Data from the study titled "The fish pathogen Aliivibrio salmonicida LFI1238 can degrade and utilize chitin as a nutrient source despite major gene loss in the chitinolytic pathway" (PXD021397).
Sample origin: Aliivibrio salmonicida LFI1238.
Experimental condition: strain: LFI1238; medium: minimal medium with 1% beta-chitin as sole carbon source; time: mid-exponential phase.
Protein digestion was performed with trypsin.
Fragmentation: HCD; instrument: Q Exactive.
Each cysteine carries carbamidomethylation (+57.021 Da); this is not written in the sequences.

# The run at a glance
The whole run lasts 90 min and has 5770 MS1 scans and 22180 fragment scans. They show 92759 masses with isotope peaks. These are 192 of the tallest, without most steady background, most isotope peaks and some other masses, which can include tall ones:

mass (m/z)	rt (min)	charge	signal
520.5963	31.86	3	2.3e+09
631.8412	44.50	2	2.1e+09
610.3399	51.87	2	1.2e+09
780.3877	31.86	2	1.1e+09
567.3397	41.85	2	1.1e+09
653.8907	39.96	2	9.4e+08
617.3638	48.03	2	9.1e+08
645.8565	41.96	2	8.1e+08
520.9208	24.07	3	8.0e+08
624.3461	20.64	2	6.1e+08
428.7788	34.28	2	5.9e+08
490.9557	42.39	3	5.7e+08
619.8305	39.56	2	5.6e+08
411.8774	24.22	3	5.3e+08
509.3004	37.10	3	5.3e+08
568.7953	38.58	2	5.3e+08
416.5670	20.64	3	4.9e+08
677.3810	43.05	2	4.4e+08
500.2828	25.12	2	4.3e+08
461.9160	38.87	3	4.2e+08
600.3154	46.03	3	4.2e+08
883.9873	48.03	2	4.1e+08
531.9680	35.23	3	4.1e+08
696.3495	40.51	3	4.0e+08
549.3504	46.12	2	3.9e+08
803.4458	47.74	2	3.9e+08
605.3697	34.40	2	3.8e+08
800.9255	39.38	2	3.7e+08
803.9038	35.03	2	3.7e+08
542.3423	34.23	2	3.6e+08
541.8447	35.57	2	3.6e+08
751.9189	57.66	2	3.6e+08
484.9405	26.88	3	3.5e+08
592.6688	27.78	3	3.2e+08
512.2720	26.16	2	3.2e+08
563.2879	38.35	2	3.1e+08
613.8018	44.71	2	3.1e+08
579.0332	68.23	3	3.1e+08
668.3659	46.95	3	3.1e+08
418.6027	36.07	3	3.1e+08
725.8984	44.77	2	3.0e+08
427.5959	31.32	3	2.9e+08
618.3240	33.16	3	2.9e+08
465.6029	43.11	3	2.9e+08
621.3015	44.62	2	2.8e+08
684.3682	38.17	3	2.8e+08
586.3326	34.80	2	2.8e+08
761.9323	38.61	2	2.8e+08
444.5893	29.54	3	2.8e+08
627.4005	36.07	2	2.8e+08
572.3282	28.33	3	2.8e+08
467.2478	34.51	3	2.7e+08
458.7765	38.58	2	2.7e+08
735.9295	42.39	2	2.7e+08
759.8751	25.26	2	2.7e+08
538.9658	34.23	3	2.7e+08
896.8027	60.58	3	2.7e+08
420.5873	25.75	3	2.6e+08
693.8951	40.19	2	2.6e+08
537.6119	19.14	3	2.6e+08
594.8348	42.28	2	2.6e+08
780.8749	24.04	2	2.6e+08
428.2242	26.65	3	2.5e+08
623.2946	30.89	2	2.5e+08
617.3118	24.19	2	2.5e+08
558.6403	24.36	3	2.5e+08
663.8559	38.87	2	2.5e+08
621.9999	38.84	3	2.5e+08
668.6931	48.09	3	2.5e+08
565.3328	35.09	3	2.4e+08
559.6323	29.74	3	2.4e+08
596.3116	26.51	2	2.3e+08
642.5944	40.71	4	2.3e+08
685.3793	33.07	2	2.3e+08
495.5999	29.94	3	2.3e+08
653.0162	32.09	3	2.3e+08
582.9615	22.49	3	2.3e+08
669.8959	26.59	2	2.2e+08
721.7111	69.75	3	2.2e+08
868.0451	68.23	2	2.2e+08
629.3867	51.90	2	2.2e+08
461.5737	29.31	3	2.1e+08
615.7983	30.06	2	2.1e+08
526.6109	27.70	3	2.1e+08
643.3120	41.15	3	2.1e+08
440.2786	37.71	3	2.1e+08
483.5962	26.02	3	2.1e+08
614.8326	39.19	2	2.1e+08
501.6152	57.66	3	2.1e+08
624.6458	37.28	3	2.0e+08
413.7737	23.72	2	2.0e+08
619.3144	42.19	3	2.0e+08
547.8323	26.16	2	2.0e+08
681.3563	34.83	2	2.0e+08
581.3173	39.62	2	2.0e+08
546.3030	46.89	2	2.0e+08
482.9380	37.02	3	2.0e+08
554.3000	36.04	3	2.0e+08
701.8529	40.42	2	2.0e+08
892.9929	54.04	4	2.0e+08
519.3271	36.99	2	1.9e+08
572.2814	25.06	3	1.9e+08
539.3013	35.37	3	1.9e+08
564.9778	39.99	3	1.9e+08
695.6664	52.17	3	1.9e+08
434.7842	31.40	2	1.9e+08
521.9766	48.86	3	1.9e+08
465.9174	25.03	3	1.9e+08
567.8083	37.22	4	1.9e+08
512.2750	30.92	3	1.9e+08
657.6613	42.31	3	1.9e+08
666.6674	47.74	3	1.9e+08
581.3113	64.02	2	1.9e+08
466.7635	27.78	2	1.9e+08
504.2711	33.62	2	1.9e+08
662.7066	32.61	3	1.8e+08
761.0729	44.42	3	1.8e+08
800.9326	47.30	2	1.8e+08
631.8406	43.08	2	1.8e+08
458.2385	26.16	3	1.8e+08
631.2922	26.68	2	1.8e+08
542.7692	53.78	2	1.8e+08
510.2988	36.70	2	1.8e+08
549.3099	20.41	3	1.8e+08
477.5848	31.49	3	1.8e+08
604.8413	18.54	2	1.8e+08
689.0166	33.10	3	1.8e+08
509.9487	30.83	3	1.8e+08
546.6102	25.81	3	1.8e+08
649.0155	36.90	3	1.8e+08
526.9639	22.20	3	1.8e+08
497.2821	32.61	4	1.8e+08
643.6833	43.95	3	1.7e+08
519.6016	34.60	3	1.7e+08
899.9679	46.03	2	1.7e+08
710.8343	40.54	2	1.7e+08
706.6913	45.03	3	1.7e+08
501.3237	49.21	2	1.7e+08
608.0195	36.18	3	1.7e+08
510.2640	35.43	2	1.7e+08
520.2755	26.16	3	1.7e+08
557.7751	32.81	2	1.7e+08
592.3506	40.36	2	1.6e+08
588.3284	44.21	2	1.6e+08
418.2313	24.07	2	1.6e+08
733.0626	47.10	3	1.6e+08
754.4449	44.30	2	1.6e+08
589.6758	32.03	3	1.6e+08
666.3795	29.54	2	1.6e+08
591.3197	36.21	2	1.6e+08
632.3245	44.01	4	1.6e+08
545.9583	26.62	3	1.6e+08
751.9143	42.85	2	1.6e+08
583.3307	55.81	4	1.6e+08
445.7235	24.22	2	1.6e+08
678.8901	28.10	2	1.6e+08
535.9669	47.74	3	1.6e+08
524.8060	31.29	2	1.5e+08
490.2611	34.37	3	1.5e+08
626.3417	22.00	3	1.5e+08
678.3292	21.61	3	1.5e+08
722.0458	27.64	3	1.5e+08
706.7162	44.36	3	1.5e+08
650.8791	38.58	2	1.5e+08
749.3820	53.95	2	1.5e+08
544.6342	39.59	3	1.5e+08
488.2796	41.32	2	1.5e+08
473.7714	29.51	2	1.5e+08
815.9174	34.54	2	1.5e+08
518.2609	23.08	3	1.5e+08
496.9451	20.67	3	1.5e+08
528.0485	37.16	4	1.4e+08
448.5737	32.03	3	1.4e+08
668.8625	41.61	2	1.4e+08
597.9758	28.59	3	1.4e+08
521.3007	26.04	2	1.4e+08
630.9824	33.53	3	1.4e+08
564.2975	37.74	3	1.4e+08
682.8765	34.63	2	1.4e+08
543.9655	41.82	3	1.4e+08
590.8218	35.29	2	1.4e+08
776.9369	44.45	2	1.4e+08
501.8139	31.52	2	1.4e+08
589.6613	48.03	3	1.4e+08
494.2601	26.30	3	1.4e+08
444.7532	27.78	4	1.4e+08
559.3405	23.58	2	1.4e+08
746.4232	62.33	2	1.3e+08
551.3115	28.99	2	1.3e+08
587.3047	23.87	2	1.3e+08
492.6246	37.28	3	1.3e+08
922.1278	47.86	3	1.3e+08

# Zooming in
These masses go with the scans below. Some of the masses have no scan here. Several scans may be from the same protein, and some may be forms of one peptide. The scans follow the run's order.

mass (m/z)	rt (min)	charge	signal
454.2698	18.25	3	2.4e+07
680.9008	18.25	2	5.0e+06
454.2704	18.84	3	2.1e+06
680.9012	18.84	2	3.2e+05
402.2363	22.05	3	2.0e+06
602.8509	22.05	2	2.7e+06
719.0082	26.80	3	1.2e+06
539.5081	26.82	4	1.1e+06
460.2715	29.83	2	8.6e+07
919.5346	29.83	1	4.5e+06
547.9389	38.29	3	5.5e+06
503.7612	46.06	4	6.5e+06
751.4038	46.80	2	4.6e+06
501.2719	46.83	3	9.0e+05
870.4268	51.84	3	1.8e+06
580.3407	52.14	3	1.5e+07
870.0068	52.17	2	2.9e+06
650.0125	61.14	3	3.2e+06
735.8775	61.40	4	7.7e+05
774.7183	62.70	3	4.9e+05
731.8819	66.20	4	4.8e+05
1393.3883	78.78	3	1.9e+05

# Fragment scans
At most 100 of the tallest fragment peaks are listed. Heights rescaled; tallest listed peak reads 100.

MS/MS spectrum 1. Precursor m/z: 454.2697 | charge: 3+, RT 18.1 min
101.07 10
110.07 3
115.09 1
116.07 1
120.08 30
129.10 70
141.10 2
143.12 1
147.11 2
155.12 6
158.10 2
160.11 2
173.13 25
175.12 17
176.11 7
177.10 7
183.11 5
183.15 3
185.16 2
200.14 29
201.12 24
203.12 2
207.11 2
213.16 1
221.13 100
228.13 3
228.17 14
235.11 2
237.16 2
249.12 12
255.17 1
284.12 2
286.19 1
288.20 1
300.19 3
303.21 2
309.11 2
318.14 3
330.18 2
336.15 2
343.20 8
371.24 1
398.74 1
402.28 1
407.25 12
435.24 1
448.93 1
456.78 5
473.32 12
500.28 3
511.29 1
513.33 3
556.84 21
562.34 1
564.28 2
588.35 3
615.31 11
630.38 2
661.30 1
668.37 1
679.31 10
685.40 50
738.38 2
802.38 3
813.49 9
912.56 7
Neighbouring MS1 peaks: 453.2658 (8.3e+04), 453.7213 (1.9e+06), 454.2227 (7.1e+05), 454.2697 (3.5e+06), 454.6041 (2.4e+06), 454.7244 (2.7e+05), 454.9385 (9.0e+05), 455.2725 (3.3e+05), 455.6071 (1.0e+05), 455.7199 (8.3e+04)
Peaks accounted for:
175.12  y1
303.21  y2
402.28  y3
473.32  y4
237.16  y4^2
588.35  y5
685.40  y6
343.20  y6^2
813.49  y7
407.25  y7^2
912.56  y8
456.78  y8^2
513.33  y9^2
556.84  y10^2
630.38  y11^2
249.12  b2
336.15  b3
286.19  y2-NH3
668.37  y6-NH3
398.74  y7-NH3^2
318.14  b3-H2O
221.13  a2
173.13  internal SI-CO
183.11  internal SI-H2O
185.16  internal IV-CO
201.12  internal SI
207.11  internal FS-CO
213.16  internal IV
228.17  internal VK
235.11  internal FS
284.12  internal PDA
300.19  internal SIV
511.29  internal PDAVK
120.08  immonium F
First choice: TFSIVKPDAVKR (confidence 0.99)

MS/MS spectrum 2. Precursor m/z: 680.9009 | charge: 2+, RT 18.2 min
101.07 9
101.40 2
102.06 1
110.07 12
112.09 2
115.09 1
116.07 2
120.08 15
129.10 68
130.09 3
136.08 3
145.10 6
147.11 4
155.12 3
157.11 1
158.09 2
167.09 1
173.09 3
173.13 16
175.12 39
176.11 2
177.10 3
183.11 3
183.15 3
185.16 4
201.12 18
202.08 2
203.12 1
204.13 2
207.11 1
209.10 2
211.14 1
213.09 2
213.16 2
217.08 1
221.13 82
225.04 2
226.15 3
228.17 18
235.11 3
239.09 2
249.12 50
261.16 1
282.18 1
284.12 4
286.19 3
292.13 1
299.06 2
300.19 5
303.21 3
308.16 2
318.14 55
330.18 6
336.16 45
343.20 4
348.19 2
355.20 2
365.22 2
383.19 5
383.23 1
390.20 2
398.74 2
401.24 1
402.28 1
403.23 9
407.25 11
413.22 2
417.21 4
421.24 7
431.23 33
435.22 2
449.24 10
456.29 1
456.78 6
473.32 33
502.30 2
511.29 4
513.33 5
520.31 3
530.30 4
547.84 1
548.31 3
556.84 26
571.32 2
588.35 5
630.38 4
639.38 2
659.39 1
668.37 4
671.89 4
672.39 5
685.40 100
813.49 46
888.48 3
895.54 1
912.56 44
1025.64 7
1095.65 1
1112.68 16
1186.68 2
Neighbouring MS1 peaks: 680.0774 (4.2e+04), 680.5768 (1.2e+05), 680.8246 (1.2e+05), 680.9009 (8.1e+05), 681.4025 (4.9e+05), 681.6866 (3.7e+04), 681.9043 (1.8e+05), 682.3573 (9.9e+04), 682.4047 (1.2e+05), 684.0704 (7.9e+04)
The same neutral mass as scan 1, in a different charge state and at about the same time. The peaks in common include that scan's y6^2, y7, y7^2, y8, y8^2, y9^2, y10^2 and y11^2.
Peaks accounted for:
175.12  y1
303.21  y2
402.28  y3
473.32  y4
588.35  y5
685.40  y6
343.20  y6^2
813.49  y7
407.25  y7^2
912.56  y8
456.78  y8^2
1025.64  y9
513.33  y9^2
1112.68  y10
556.84  y10^2
630.38  y11^2
249.12  b2
336.16  b3
449.24  b4
548.31  b5
888.48  b8
1186.68  b11
157.11  y1-H2O
158.09  y1-NH3
286.19  y2-NH3
456.29  y4-NH3
571.32  y5-NH3
668.37  y6-NH3
398.74  y7-NH3^2
895.54  y8-NH3
1095.65  y10-NH3
547.84  y10-H2O^2
318.14  b3-H2O
431.23  b4-H2O
530.30  b5-H2O
221.13  a2
308.16  a3
421.24  a4
520.31  a5
671.89  precursor-H2O^2
173.13  internal SI-CO
183.11  internal SI-H2O
185.16  internal IV-CO
201.12  internal SI
207.11  internal FS-CO
213.09  internal PD
213.16  internal IV
226.15  internal KP
228.17  internal VK
235.11  internal FS
282.18  internal SIV-H2O
284.12  internal PDA
300.19  internal SIV
330.18  internal FSI-H2O
348.19  internal FSI
383.19  internal PDAV
511.29  internal PDAVK
112.09  immonium R-NH3
120.08  immonium F
672.39  precursor-H2O^2 M+1
First choice: TFSIVKPDAVKR (confidence 0.99)

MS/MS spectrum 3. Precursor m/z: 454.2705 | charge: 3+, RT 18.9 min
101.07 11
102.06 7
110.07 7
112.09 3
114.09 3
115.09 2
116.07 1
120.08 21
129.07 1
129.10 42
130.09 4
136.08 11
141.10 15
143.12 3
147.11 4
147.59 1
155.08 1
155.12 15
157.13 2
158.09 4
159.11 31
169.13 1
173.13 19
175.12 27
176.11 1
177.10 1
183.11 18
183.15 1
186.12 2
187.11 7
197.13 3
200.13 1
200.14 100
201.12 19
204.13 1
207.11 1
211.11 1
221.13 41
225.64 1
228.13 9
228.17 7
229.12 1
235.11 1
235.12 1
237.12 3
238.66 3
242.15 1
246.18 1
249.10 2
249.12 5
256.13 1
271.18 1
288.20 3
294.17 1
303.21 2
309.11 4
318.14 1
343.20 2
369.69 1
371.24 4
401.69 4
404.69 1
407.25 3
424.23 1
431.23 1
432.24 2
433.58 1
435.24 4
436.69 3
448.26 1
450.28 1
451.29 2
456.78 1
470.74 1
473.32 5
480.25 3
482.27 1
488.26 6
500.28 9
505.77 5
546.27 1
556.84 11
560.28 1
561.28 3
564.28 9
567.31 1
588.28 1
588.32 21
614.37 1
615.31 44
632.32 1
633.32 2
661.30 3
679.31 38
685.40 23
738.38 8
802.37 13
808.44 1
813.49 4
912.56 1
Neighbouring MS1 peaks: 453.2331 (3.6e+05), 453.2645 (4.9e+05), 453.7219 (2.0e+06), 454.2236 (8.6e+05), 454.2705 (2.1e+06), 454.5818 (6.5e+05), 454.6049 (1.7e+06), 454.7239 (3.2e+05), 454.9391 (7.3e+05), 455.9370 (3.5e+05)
Same precursor as scan 1. Recurring here: scan 1's y4, y6, y6^2, y7, y7^2, y8, y8^2 and y10^2.
Peaks accounted for:
175.12  y1
303.21  y2
473.32  y4
685.40  y6
343.20  y6^2
813.49  y7
407.25  y7^2
912.56  y8
456.78  y8^2
556.84  y10^2
249.12  b2
158.09  y1-NH3
318.14  b3-H2O
221.13  a2
448.26  precursor-H2O^3
112.09  immonium R-NH3
120.08  immonium F
First choice: TFSIVKPDAVKR (confidence 0.99)

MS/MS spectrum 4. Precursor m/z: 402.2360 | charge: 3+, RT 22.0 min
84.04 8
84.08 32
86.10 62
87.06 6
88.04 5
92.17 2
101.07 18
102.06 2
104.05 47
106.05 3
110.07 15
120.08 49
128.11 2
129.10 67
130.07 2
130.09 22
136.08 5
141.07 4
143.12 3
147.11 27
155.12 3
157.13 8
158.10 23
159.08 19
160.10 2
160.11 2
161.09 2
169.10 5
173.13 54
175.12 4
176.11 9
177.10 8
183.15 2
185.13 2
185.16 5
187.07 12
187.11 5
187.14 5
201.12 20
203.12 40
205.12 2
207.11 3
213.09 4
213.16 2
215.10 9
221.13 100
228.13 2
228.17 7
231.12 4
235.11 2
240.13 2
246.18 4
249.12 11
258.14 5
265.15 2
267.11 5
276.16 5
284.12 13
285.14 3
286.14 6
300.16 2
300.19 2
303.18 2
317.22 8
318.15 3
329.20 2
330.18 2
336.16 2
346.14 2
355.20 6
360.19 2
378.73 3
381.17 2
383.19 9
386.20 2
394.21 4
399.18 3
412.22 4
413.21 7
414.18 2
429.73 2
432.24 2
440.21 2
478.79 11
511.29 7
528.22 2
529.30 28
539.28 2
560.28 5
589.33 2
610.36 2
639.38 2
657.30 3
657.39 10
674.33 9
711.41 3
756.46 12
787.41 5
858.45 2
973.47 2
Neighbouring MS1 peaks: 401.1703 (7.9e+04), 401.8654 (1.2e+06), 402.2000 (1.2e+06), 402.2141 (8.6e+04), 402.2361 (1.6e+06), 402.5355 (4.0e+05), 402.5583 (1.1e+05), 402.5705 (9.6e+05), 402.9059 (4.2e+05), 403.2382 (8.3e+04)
Against scan 2, this peptide measures about 156.10 Da lighter. Recurring here: that scan's b2 and b3. Moved by the same mass: scan 2's y2 to 147.11 (y1 here), y3 to 246.18 (y2 here), y4 to 317.22 (y3 here), y5 to 432.24 (y4 here), y6 to 529.30 (y5 here).
Peaks accounted for:
147.11  y1
246.18  y2
317.22  y3
432.24  y4
529.30  y5
265.15  y5^2
657.39  y6
329.20  y6^2
756.46  y7
378.73  y7^2
478.79  y9^2
249.12  b2
336.16  b3
129.10  y1-H2O
130.09  y1-NH3
228.17  y2-H2O
300.19  y3-NH3
511.29  y5-H2O
639.38  y6-H2O
231.12  b2-H2O
318.15  b3-H2O
221.13  a2
284.12  internal PDA
286.14  internal DAV
383.19  internal PDAV
412.22  internal KPDA
84.08  immonium K-NH3
86.10  immonium L/I
88.04  immonium D
120.08  immonium F
First choice: TFSIVKPDAVK (confidence 0.99)
Probably mixed in: MVDALNFHEK, 3+, precursor 401.87. Ions: y2 276.16, b3 346.14, y3 413.21, y4 560.28, y5 674.33, y6 787.41, y7 858.45, y8 973.47

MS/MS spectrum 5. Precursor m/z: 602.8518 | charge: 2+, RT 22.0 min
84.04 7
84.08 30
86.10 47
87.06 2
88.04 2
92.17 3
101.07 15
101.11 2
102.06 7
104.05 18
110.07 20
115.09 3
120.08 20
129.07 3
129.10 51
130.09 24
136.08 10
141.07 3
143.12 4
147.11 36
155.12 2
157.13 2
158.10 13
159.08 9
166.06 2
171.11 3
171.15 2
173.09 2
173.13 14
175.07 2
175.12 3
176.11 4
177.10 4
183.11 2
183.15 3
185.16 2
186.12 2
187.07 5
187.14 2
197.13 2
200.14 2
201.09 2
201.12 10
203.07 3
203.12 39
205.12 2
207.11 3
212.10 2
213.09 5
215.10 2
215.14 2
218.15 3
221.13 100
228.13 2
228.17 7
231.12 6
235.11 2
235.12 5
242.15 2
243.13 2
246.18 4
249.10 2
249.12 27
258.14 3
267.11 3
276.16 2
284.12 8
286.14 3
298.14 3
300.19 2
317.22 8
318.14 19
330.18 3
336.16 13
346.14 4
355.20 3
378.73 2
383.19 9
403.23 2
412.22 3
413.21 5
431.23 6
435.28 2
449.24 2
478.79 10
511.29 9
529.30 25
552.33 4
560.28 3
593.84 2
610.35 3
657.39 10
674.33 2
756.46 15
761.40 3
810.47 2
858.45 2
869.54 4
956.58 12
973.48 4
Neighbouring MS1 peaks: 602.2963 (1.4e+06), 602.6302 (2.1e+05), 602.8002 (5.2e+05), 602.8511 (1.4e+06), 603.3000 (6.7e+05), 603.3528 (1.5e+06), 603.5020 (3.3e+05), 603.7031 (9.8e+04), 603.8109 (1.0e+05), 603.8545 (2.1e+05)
Same neutral mass as scan 4, in a different charge state and at about the same time. Shared peaks include that scan's y1, y2, y3, y5, y6, y7, y7^2 and y9^2.
Peaks accounted for:
147.11  y1
246.18  y2
317.22  y3
529.30  y5
657.39  y6
756.46  y7
378.73  y7^2
869.54  y8
435.28  y8^2
956.58  y9
478.79  y9^2
552.33  y10^2
249.12  b2
336.16  b3
449.24  b4
129.10  y1-H2O
130.09  y1-NH3
228.17  y2-H2O
300.19  y3-NH3
511.29  y5-H2O
231.12  b2-H2O
318.14  b3-H2O
431.23  b4-H2O
221.13  a2
593.84  precursor-H2O^2
143.12  internal AV-CO
159.08  internal DA-CO
171.11  internal AV
173.13  internal SI-CO
183.11  internal SI-H2O
187.07  internal DA
201.12  internal SI
207.11  internal FS-CO
213.09  internal PD
235.11  internal FS
284.12  internal PDA
286.14  internal DAV
383.19  internal PDAV
412.22  internal KPDA
84.08  immonium K-NH3
86.10  immonium L/I
88.04  immonium D
101.11  immonium K
120.08  immonium F
First choice: TFSIVKPDAVK (confidence 0.99)
Probably mixed in: MVDALNFHEK, 2+, precursor 602.30. Ions: y2 276.16, b3 346.14, y3 413.21, y4 560.28, y5 674.33, y7 858.45, y8 973.48

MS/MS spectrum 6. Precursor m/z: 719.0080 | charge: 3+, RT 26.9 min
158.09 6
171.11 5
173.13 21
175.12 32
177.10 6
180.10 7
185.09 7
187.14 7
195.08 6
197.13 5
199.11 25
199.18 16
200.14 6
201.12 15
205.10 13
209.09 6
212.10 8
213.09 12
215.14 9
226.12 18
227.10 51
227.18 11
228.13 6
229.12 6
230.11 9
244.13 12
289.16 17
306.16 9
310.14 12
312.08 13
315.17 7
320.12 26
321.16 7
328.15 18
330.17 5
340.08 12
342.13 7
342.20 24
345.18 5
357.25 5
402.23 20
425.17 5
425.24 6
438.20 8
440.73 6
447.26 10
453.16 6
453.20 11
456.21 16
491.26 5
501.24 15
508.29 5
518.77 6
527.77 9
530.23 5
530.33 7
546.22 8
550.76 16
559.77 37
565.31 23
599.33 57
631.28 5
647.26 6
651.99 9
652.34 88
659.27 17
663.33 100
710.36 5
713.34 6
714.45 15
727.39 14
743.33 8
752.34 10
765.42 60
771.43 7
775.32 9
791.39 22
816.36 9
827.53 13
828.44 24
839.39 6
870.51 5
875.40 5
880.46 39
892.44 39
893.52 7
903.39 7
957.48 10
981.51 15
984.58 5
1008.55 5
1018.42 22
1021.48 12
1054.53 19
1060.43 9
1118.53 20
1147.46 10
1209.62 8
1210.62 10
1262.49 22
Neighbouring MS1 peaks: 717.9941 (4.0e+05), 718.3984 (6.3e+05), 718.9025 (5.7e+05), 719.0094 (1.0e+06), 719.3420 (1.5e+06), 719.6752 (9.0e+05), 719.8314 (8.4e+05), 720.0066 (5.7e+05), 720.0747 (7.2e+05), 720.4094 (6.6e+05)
Peaks accounted for:
175.12  y1
508.29  y4
565.31  y5
652.34  y6
765.42  y7
893.52  y8
447.26  y8^2
1008.55  y9
530.23  b5
659.27  b6
903.39  b8
1018.42  b9
1147.46  b10
1262.49  b11
752.34  b13^2
158.09  y1-NH3
321.16  y2-NH3
491.26  y4-NH3
743.33  b13-H2O^2
631.28  a6
875.40  a8
713.34  precursor-NH3^3
228.13  internal GGL
315.17  internal LSGG
First choice: SN(deam)GNREPFDEDKLSGGLYR (confidence 0.90) / SNGN(deam)REPFDEDKLSGGLYR (confidence 0.05)

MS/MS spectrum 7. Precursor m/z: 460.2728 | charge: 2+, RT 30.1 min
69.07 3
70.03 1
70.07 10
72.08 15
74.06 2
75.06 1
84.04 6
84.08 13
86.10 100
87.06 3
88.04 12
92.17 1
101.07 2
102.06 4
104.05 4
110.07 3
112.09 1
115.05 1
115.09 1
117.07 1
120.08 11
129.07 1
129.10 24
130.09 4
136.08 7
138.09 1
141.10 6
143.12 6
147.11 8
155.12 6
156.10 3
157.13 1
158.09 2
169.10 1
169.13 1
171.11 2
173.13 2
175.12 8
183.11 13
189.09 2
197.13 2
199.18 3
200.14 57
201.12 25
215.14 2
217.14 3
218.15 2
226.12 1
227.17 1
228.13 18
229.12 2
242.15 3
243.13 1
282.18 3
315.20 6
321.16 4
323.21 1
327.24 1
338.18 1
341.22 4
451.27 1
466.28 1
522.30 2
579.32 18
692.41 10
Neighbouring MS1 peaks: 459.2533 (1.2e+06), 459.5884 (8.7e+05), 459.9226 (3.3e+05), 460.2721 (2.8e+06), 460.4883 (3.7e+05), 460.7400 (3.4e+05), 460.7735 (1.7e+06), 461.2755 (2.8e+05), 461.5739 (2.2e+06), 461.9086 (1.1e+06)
Peaks accounted for:
175.12  y1
338.18  y2
451.27  y3
522.30  y4
579.32  y5
692.41  y6
228.13  b2
341.22  b3
158.09  y1-NH3
321.16  y2-NH3
323.21  b3-H2O
87.06  a1
200.14  a2
101.07  internal GA-CO
129.07  internal GA
143.12  internal IG-CO
171.11  internal IG
199.18  internal LI-CO
227.17  internal LI
242.15  internal IGA
86.10  immonium L/I
112.09  immonium R-NH3
136.08  immonium Y
First choice: NLIGAIYR (confidence 0.99)

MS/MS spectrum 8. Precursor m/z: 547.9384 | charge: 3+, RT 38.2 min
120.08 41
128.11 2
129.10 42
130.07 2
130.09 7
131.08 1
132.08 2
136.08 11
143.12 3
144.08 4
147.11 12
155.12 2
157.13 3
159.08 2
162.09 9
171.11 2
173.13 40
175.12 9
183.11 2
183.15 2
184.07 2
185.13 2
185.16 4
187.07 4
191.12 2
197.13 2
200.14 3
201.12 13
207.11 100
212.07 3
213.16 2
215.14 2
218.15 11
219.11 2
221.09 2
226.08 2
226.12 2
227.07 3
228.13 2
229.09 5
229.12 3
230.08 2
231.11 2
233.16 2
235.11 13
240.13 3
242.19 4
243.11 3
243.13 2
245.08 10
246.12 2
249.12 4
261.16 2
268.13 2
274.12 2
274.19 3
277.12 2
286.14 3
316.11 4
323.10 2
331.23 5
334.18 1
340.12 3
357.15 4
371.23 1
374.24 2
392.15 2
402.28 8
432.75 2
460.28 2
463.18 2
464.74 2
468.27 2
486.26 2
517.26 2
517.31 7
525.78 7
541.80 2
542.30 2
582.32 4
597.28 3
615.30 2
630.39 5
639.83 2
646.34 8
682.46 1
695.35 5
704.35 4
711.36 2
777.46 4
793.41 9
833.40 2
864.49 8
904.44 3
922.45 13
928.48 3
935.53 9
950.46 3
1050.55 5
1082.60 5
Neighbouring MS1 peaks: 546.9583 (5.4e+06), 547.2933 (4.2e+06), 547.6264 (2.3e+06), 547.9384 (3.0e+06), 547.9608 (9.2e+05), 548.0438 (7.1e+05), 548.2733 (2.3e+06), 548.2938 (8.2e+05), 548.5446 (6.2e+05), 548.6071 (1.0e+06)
Peaks accounted for:
147.11  y1
218.15  y2
331.23  y3
460.28  y4
646.34  y6
793.41  y7
922.45  y8
1050.55  y9
525.78  y9^2
582.32  y10^2
639.83  y11^2
704.35  y12^2
235.11  b2
129.10  y1-H2O
130.09  y1-NH3
200.14  y2-H2O
201.12  y2-NH3
904.44  y8-H2O
517.26  y9-NH3^2
695.35  y12-H2O^2
207.11  a2
157.13  internal IA-CO
159.08  internal GE-CO
185.13  internal IA
187.07  internal GE
215.14  internal EI-CO
227.07  internal ED-H2O
229.12  internal DI
242.19  internal IK
243.13  internal EI
245.08  internal ED
249.12  internal FE-CO
277.12  internal FE
316.11  internal GEE
371.23  internal IKE
392.15  internal FED
463.18  internal EFGE
486.26  internal EDIK
120.08  immonium F
First choice: SFEDIKEFGEEIAK (confidence 0.99)

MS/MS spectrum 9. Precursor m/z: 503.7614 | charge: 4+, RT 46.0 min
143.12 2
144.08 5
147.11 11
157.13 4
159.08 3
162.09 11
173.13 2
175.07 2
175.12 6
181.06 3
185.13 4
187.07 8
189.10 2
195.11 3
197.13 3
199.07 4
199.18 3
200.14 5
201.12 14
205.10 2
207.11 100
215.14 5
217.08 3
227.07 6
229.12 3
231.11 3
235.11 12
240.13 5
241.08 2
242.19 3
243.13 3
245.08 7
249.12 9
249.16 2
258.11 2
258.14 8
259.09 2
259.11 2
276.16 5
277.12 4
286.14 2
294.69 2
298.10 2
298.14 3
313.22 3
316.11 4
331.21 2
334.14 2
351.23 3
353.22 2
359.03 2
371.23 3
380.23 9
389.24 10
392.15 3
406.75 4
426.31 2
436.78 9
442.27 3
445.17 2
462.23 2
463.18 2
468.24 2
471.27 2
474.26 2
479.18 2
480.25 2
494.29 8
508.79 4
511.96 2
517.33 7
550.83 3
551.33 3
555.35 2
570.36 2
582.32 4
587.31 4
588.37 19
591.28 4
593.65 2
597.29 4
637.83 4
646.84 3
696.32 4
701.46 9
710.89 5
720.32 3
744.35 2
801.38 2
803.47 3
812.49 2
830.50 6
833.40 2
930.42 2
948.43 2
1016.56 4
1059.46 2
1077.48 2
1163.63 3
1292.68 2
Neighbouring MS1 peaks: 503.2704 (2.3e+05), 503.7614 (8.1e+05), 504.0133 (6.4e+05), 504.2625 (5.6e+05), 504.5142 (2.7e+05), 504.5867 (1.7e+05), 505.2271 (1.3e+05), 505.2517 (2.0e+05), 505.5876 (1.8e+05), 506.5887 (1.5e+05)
Relative to scan 8, the neutral mass is about 370.22 Da heavier. The peaks in common include that scan's b2 and y1. Shifted by that mass: that scan's y2 to 588.37 (y5 here), y3 to 701.46 (y6 here), y4 to 830.50 (y7 here), y6 to 1016.56 (y9 here), y7 to 1163.63 (y10 here).
Peaks accounted for:
147.11  y1
276.16  y2
389.24  y3
517.33  y4
588.37  y5
294.69  y5^2
701.46  y6
351.23  y6^2
830.50  y7
1016.56  y9
508.79  y9^2
1163.63  y10
582.32  y10^2
1292.68  y11
646.84  y11^2
710.89  y12^2
474.26  y12^3
511.96  y13^3
235.11  b2
479.18  b4
258.14  y2-H2O
371.23  y3-H2O
570.36  y5-H2O
812.49  y7-H2O
406.75  y7-H2O^2
471.27  y8-H2O^2
637.83  y11-H2O^2
207.11  a2
157.13  internal IA-CO
159.08  internal GE-CO
185.13  internal IA
187.07  internal GE
200.14  internal AK
201.12  internal DI-CO
205.10  internal FG
215.14  internal EI-CO
217.08  internal ED-CO
227.07  internal ED-H2O
229.12  internal DI
241.08  internal EE-H2O
242.19  internal IK
243.13  internal EI
245.08  internal ED
249.12  internal FE-CO
259.09  internal EE
259.11  internal FE-H2O
277.12  internal FE
298.10  internal GEE-H2O
313.22  internal IAK
316.11  internal GEE
334.14  internal EFG
392.15  internal FED
426.31  internal IAKL
442.27  internal EIAK
462.23  internal KEFG
463.18  internal EFGE
First choice: SFEDIKEFGEEIAKLEK (confidence 0.99)

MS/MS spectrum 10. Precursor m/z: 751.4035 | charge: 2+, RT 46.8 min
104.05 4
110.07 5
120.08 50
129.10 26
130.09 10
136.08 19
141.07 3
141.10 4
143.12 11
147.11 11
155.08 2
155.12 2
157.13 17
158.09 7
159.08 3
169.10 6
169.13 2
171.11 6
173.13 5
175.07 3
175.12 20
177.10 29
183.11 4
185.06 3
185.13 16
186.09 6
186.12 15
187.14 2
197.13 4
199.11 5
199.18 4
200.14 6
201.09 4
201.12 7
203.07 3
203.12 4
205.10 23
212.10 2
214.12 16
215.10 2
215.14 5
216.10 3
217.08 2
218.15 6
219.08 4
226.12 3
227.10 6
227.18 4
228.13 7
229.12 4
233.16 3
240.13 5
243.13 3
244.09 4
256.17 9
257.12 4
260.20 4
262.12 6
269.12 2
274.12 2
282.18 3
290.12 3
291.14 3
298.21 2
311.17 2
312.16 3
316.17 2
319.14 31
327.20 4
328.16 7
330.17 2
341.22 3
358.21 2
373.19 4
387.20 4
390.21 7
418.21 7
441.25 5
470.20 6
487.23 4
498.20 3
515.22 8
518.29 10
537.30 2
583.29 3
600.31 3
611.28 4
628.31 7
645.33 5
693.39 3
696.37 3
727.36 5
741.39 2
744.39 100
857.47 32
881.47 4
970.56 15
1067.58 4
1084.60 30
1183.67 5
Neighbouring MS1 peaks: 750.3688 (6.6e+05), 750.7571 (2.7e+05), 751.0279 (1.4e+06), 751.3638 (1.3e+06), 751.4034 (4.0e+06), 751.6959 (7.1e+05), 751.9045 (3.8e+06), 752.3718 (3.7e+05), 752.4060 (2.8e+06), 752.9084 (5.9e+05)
Peaks accounted for:
175.12  y1
518.29  y4
744.39  y6
857.47  y7
970.56  y8
1084.60  y9
1183.67  y10
205.10  b2
319.14  b3
418.21  b4
645.33  b6
158.09  y1-NH3
727.36  y6-NH3
1067.58  y9-NH3
515.22  b5-NH3
628.31  b6-NH3
741.39  b7-NH3
177.10  a2
291.14  a3
390.21  a4
186.12  internal NV-CO
187.14  internal TL-CO
197.13  internal TL-H2O
199.11  internal PE-CO
199.18  internal LI-CO
200.14  internal NL-CO
214.12  internal NV
215.14  internal TL
227.10  internal PE
227.18  internal LI
228.13  internal NL
243.13  internal LE
262.12  internal FN
327.20  internal VNL
341.22  internal NLI
441.25  internal NVNL
120.08  immonium F
First choice: GFNVNLIPETLER (confidence 0.99)
Probably mixed in: NAAAM(ox)ALFDSSQFSTGVNYIK, 3+, precursor 751.03. Ions: y1 147.11, b2 186.09, b3 257.12, y2 260.20, y4 537.30, y6 693.39, y8 881.47

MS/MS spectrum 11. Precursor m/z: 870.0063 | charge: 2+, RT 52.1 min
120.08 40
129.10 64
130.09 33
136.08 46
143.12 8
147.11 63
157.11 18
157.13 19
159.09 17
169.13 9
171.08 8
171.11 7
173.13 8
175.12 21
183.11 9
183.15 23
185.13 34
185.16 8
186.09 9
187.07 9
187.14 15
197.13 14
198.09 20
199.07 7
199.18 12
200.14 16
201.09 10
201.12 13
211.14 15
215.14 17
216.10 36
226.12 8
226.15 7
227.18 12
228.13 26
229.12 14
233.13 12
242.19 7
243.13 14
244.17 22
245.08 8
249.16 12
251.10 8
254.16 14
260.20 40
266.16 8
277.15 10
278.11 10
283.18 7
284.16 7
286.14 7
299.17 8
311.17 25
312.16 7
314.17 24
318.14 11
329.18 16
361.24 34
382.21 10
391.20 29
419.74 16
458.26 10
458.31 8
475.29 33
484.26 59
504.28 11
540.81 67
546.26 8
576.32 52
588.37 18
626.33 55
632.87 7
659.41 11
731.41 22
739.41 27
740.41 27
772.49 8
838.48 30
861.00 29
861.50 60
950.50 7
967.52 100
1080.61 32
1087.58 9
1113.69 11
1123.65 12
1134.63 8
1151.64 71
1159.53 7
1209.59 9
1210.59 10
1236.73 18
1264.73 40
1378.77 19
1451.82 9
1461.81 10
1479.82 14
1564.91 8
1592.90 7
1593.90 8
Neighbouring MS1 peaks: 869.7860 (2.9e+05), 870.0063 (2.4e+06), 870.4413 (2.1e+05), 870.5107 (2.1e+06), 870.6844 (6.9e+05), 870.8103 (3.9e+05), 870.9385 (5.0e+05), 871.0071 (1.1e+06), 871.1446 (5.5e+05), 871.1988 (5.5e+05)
Peaks accounted for:
147.11  y1
260.20  y2
361.24  y3
475.29  y4
588.37  y5
659.41  y6
772.49  y7
1113.69  y10
254.16  b2
626.33  b6
739.41  b7
838.48  b8
419.74  b8^2
967.52  b9
484.26  b9^2
1080.61  b10
540.81  b10^2
1151.64  b11
576.32  b11^2
1264.73  b12
632.87  b12^2
1378.77  b13
1479.82  b14
740.41  b14^2
1592.90  b15
129.10  y1-H2O
130.09  y1-NH3
242.19  y2-H2O
458.26  y4-NH3
1564.91  y15-H2O
950.50  b9-NH3
1461.81  b14-H2O
731.41  b14-H2O^2
1123.65  a11
1236.73  a12
1451.82  a14
861.00  precursor-H2O^2
861.50  precursor-NH3^2
157.13  internal LA-CO
169.13  internal PV-CO
185.13  internal LA
187.07  internal AD
187.14  internal TI-CO
197.13  internal PV
198.09  internal NT-H2O
200.14  internal LN-CO
201.12  internal DL-CO
215.14  internal TI
216.10  internal NT
228.13  internal LN
229.12  internal DL
243.13  internal EL
284.16  internal PVS
299.17  internal ALN
311.17  internal LNT-H2O
314.17  internal ELA
329.18  internal LNT
1593.90  b15 M+1
First choice: RPVSADLVELALNTIK (confidence 0.99)

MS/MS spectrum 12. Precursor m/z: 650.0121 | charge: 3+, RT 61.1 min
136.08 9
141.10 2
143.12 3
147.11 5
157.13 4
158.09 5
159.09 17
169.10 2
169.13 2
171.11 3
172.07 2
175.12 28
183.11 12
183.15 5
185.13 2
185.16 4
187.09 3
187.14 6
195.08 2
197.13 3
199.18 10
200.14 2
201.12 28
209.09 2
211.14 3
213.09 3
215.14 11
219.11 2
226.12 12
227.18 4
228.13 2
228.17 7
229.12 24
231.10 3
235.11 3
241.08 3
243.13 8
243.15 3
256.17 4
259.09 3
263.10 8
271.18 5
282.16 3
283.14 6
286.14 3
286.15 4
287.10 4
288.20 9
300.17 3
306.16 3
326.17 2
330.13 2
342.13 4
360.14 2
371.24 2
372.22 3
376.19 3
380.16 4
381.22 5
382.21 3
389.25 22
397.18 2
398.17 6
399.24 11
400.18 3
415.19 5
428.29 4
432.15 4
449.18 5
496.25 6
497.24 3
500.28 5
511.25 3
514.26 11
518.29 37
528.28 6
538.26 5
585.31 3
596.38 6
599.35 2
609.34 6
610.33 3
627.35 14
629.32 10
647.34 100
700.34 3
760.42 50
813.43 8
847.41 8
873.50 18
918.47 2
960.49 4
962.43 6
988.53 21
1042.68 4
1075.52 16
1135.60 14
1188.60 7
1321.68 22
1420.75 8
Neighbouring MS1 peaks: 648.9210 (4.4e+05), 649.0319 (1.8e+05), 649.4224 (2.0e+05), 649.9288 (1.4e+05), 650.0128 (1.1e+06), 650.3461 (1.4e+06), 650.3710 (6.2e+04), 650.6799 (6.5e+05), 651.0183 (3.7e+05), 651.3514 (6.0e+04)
Peaks accounted for:
175.12  y1
288.20  y2
389.25  y3
518.29  y4
647.34  y5
760.42  y6
873.50  y7
988.53  y8
1135.60  y9
1321.68  y10
1420.75  y11
229.12  b2
286.14  b3
400.18  b4
528.28  b5
627.35  b6
813.43  b7
960.49  b8
1075.52  b9
538.26  b9^2
1188.60  b10
158.09  y1-NH3
271.18  y2-NH3
371.24  y3-H2O
372.22  y3-NH3
500.28  y4-H2O
629.32  y5-H2O
511.25  b5-NH3
609.34  b6-H2O
201.12  a2
599.35  a6
172.07  internal GN
187.14  internal TL-CO
197.13  internal TL-H2O
199.18  internal LI-CO
213.09  internal ET-H2O
215.14  internal TL
227.18  internal LI
228.17  internal KV
231.10  internal ET
235.11  internal FD-CO
241.08  internal EE-H2O
243.13  internal IE
243.15  internal NK
259.09  internal EE
263.10  internal FD
286.15  internal VW
287.10  internal DGN
300.17  internal GNK
342.13  internal EET-H2O
360.14  internal EET
376.19  internal FDL
399.24  internal GNKV
415.19  internal DGNK
449.18  internal WFD
159.09  immonium W
First choice: IDGNKVWFDLIEETLR (confidence 0.99)

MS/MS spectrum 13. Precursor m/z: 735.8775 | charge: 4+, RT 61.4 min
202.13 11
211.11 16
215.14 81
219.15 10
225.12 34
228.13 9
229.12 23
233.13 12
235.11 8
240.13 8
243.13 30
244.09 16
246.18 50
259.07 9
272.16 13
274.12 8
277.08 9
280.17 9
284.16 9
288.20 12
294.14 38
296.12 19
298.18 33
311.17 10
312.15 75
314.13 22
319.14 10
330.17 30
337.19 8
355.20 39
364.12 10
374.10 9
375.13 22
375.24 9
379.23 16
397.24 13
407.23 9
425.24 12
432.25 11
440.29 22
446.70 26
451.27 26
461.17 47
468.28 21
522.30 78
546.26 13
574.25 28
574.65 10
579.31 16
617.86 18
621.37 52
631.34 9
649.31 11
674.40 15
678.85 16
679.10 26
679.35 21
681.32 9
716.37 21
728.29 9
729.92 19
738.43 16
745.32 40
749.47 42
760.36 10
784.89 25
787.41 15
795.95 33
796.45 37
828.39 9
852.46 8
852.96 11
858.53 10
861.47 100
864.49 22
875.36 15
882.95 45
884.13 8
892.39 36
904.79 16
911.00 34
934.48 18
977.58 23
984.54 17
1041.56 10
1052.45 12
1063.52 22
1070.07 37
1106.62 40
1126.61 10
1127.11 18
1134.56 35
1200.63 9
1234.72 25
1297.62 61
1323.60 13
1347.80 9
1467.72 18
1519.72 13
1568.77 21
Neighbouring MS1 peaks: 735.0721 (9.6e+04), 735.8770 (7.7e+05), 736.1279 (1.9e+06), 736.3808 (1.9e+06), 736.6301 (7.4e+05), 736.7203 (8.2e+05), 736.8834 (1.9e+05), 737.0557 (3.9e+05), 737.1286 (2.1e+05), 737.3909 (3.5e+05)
Peaks accounted for:
288.20  y2
451.27  y3
522.30  y4
621.37  y5
749.47  y6
375.24  y6^2
864.49  y7
977.58  y8
1106.62  y9
1234.72  y10
617.86  y10^2
1347.80  y11
674.40  y11^2
738.43  y12^2
795.95  y13^2
861.47  y14^2
574.65  y14^3
911.00  y15^2
984.54  y16^2
1041.56  y17^2
1070.07  y18^2
1126.61  y19^2
904.79  y23^3
678.85  y23^4
229.12  b2
729.92  y12-NH3^2
852.46  y14-H2O^2
852.96  y14-NH3^2
211.11  b2-H2O
298.18  a3
284.16  internal VPS
296.12  internal PSE-H2O
314.13  internal PSE
319.14  internal GNF
364.12  internal SEM(ox)
375.13  internal MDQ
461.17  internal PSEM(ox)
574.25  internal PSEM(ox)I
679.10  y23^4 M+1
679.35  y23^4 M+2
796.45  y13^2 M+1
1127.11  y19^2 M+1
First choice: EVPSEM(ox)IGNFVMDQLKELDKVAYIR (confidence 0.99)
Probably mixed in: ELSLPVTGIYAEFAHFADVK, 3+, precursor 736.39. Ions: b2 243.13, y2 246.18, b3 330.17, y4 432.25, y5 579.31, y6 716.37, y7 787.41, y8 934.48, y9 1063.52, y10 1134.56, y11 1297.62, y13 1467.72, y14 1568.77

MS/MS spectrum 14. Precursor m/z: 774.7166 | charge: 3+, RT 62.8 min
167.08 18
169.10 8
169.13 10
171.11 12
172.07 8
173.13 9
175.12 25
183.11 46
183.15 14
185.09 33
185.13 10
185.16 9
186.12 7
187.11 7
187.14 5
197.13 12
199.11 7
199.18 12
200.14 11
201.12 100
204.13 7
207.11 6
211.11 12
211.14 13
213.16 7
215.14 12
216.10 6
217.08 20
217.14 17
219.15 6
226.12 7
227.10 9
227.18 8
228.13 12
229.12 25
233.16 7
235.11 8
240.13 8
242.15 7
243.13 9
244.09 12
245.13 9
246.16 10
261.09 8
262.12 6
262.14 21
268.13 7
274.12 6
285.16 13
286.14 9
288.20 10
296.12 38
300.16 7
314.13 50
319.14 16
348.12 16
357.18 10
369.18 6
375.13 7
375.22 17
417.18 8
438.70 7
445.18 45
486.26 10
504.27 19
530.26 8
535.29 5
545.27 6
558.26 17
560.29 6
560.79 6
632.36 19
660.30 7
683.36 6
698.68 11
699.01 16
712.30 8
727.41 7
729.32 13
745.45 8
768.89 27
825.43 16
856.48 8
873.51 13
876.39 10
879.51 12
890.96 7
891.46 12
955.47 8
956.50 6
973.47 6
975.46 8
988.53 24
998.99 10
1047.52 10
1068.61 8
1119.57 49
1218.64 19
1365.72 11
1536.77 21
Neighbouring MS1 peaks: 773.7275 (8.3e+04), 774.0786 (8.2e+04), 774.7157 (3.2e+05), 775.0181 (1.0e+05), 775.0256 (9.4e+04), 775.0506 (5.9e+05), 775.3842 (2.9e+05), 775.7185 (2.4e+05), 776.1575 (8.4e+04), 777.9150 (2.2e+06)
Peaks accounted for:
262.14  y2
375.22  y3
504.27  y4
632.36  y5
745.45  y6
873.51  y7
988.53  y8
1119.57  y9
560.29  y9^2
1218.64  y10
1365.72  y11
683.36  y11^2
1536.77  y13
768.89  y13^2
825.43  y14^2
890.96  y15^2
955.47  y16^2
998.99  y17^2
1047.52  y18^2
698.68  y18^3
229.12  b2
486.26  y4-H2O
856.48  y7-NH3
211.11  b2-H2O
201.12  a2
285.16  internal IGN
296.12  internal PSE-H2O
314.13  internal PSE
319.14  internal GNF
348.12  internal SEM
357.18  internal DQL
375.13  internal MDQ
445.18  internal PSEM
558.26  internal PSEMI
560.79  y9^2 M+1
699.01  y18^3 M+1
891.46  y15^2 M+1
First choice: EVPSEMIGNFVMDQLKELDK (confidence 0.99)

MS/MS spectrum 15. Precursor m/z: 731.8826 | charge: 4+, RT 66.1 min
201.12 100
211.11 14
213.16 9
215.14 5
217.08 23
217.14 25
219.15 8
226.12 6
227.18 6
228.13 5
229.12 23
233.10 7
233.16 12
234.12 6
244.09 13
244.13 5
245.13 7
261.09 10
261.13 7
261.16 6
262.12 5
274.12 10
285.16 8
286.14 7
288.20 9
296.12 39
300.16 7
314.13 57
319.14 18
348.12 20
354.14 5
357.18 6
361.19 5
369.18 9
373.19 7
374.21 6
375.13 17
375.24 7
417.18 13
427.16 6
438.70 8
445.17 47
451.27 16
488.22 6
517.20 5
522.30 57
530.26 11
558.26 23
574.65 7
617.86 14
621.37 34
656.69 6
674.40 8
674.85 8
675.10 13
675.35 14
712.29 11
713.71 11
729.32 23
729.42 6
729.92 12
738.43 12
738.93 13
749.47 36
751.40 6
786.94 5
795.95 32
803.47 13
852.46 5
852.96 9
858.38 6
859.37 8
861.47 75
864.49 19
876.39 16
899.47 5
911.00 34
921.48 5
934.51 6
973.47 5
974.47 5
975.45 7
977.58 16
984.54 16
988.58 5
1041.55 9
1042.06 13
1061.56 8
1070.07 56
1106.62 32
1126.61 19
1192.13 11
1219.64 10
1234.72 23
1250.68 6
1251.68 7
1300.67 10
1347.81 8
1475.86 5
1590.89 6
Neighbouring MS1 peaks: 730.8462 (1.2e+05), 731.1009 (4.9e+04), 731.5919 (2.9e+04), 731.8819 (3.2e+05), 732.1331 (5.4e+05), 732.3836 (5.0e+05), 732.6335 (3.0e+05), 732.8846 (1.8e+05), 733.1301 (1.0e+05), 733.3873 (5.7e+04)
Relative to scan 13, this peptide measures about 15.98 Da lighter. Shared peaks include that scan's y13^2, y14^2, y14^3, y15^2, y16^2, y17^2, y18^2 and y19^2. Shifted by that mass, divided by the ion's charge: that scan's y23^3 to 899.47, y23^4 to 674.85.
Peaks accounted for:
288.20  y2
451.27  y3
522.30  y4
621.37  y5
749.47  y6
375.24  y6^2
864.49  y7
977.58  y8
1106.62  y9
1234.72  y10
617.86  y10^2
1347.81  y11
674.40  y11^2
1475.86  y12
738.43  y12^2
1590.89  y13
795.95  y13^2
861.47  y14^2
574.65  y14^3
911.00  y15^2
984.54  y16^2
656.69  y16^3
1041.55  y17^2
1070.07  y18^2
713.71  y18^3
1126.61  y19^2
751.40  y19^3
1192.13  y20^2
899.47  y23^3
674.85  y23^4
229.12  b2
974.47  b17^2
729.42  y12-H2O^2
729.92  y12-NH3^2
786.94  y13-H2O^2
852.46  y14-H2O^2
852.96  y14-NH3^2
1061.56  y18-NH3^2
211.11  b2-H2O
201.12  a2
217.08  internal SE
217.14  internal MI-CO
233.10  internal EM-CO
234.12  internal NF-CO
244.09  internal DQ
244.13  internal DK
245.13  internal MI
261.09  internal EM
262.12  internal NF
285.16  internal IGN
296.12  internal PSE-H2O
314.13  internal PSE
319.14  internal GNF
348.12  internal SEM
357.18  internal DQL
361.19  internal NFV
375.13  internal MDQ
445.17  internal PSEM
488.22  internal MDQL
558.26  internal PSEMI
675.10  y23^4 M+1
675.35  y23^4 M+2
738.93  y12^2 M+1
1042.06  y17^2 M+1
First choice: EVPSEMIGNFVMDQLKELDKVAYIR (confidence 0.90)

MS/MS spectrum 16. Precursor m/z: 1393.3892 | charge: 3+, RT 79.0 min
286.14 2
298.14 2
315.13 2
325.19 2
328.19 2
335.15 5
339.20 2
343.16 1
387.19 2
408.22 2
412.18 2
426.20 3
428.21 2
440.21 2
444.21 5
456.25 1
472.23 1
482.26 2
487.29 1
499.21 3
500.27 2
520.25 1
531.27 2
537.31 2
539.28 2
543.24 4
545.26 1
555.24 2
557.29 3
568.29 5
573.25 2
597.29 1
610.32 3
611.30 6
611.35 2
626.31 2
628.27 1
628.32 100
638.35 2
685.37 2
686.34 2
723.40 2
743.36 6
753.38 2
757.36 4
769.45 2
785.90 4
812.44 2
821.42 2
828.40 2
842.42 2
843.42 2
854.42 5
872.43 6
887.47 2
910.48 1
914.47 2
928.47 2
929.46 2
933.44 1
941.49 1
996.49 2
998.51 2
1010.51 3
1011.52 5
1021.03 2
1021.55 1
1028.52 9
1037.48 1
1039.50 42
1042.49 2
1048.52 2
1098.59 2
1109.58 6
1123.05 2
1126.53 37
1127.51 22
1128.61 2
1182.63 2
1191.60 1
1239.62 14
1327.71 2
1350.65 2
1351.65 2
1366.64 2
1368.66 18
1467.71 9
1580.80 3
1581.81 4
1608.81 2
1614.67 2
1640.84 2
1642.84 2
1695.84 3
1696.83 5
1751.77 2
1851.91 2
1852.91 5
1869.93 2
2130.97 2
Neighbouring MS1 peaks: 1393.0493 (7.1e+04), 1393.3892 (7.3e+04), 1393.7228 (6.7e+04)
Peaks accounted for: none
First choice: not identified

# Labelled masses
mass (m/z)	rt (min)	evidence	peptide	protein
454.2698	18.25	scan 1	TFSIVKPDAVKR	ndk
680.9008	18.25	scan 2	TFSIVKPDAVKR	ndk
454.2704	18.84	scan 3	TFSIVKPDAVKR	ndk
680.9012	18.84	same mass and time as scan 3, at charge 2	TFSIVKPDAVKR	ndk
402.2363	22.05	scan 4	TFSIVKPDAVK	ndk
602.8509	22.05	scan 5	TFSIVKPDAVK	ndk
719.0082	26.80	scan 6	SN(deam)GNREPFDEDKLSGGLYR (site uncertain)	nrdR
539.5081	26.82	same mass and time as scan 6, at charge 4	SN(deam)GNREPFDEDKLSGGLYR (site uncertain)	nrdR
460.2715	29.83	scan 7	NLIGAIYR	ndk
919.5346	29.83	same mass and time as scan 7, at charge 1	NLIGAIYR	ndk
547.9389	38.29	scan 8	SFEDIKEFGEEIAK	nrdR
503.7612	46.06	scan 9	SFEDIKEFGEEIAKLEK	nrdR
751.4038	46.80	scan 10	GFNVNLIPETLER	ribE
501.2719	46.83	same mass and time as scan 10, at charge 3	GFNVNLIPETLER	ribE
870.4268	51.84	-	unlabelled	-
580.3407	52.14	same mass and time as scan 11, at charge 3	RPVSADLVELALNTIK	nrdR
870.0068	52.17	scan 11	RPVSADLVELALNTIK	nrdR
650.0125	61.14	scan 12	IDGNKVWFDLIEETLR	ribE
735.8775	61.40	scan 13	EVPSEM(ox)IGNFVMDQLKELDKVAYIR	nrdR
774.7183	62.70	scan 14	EVPSEMIGNFVMDQLKELDK	nrdR
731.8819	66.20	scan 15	EVPSEMIGNFVMDQLKELDKVAYIR	nrdR
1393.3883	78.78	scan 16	unlabelled	-

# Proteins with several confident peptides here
- Scans 1, 2, 3, 4, 5 and 7: 3 peptides of Nucleoside diphosphate kinase (ndk, B6EGY3). These scans cover residues 6-25 of its 144 residues.
- Scans 6, 8, 9, 11, 13, 14 and 15: 6 peptides of Transcriptional repressor NrdR (nrdR, B6EI95). These scans cover residues 54-72, 77-92, 102-126 and 133-149 of its 149 residues.
- Scans 10 and 12: 2 peptides of Riboflavin synthase (ribE, B6EKI2). These scans cover residues 54-69 and 155-167 of its 203 residues.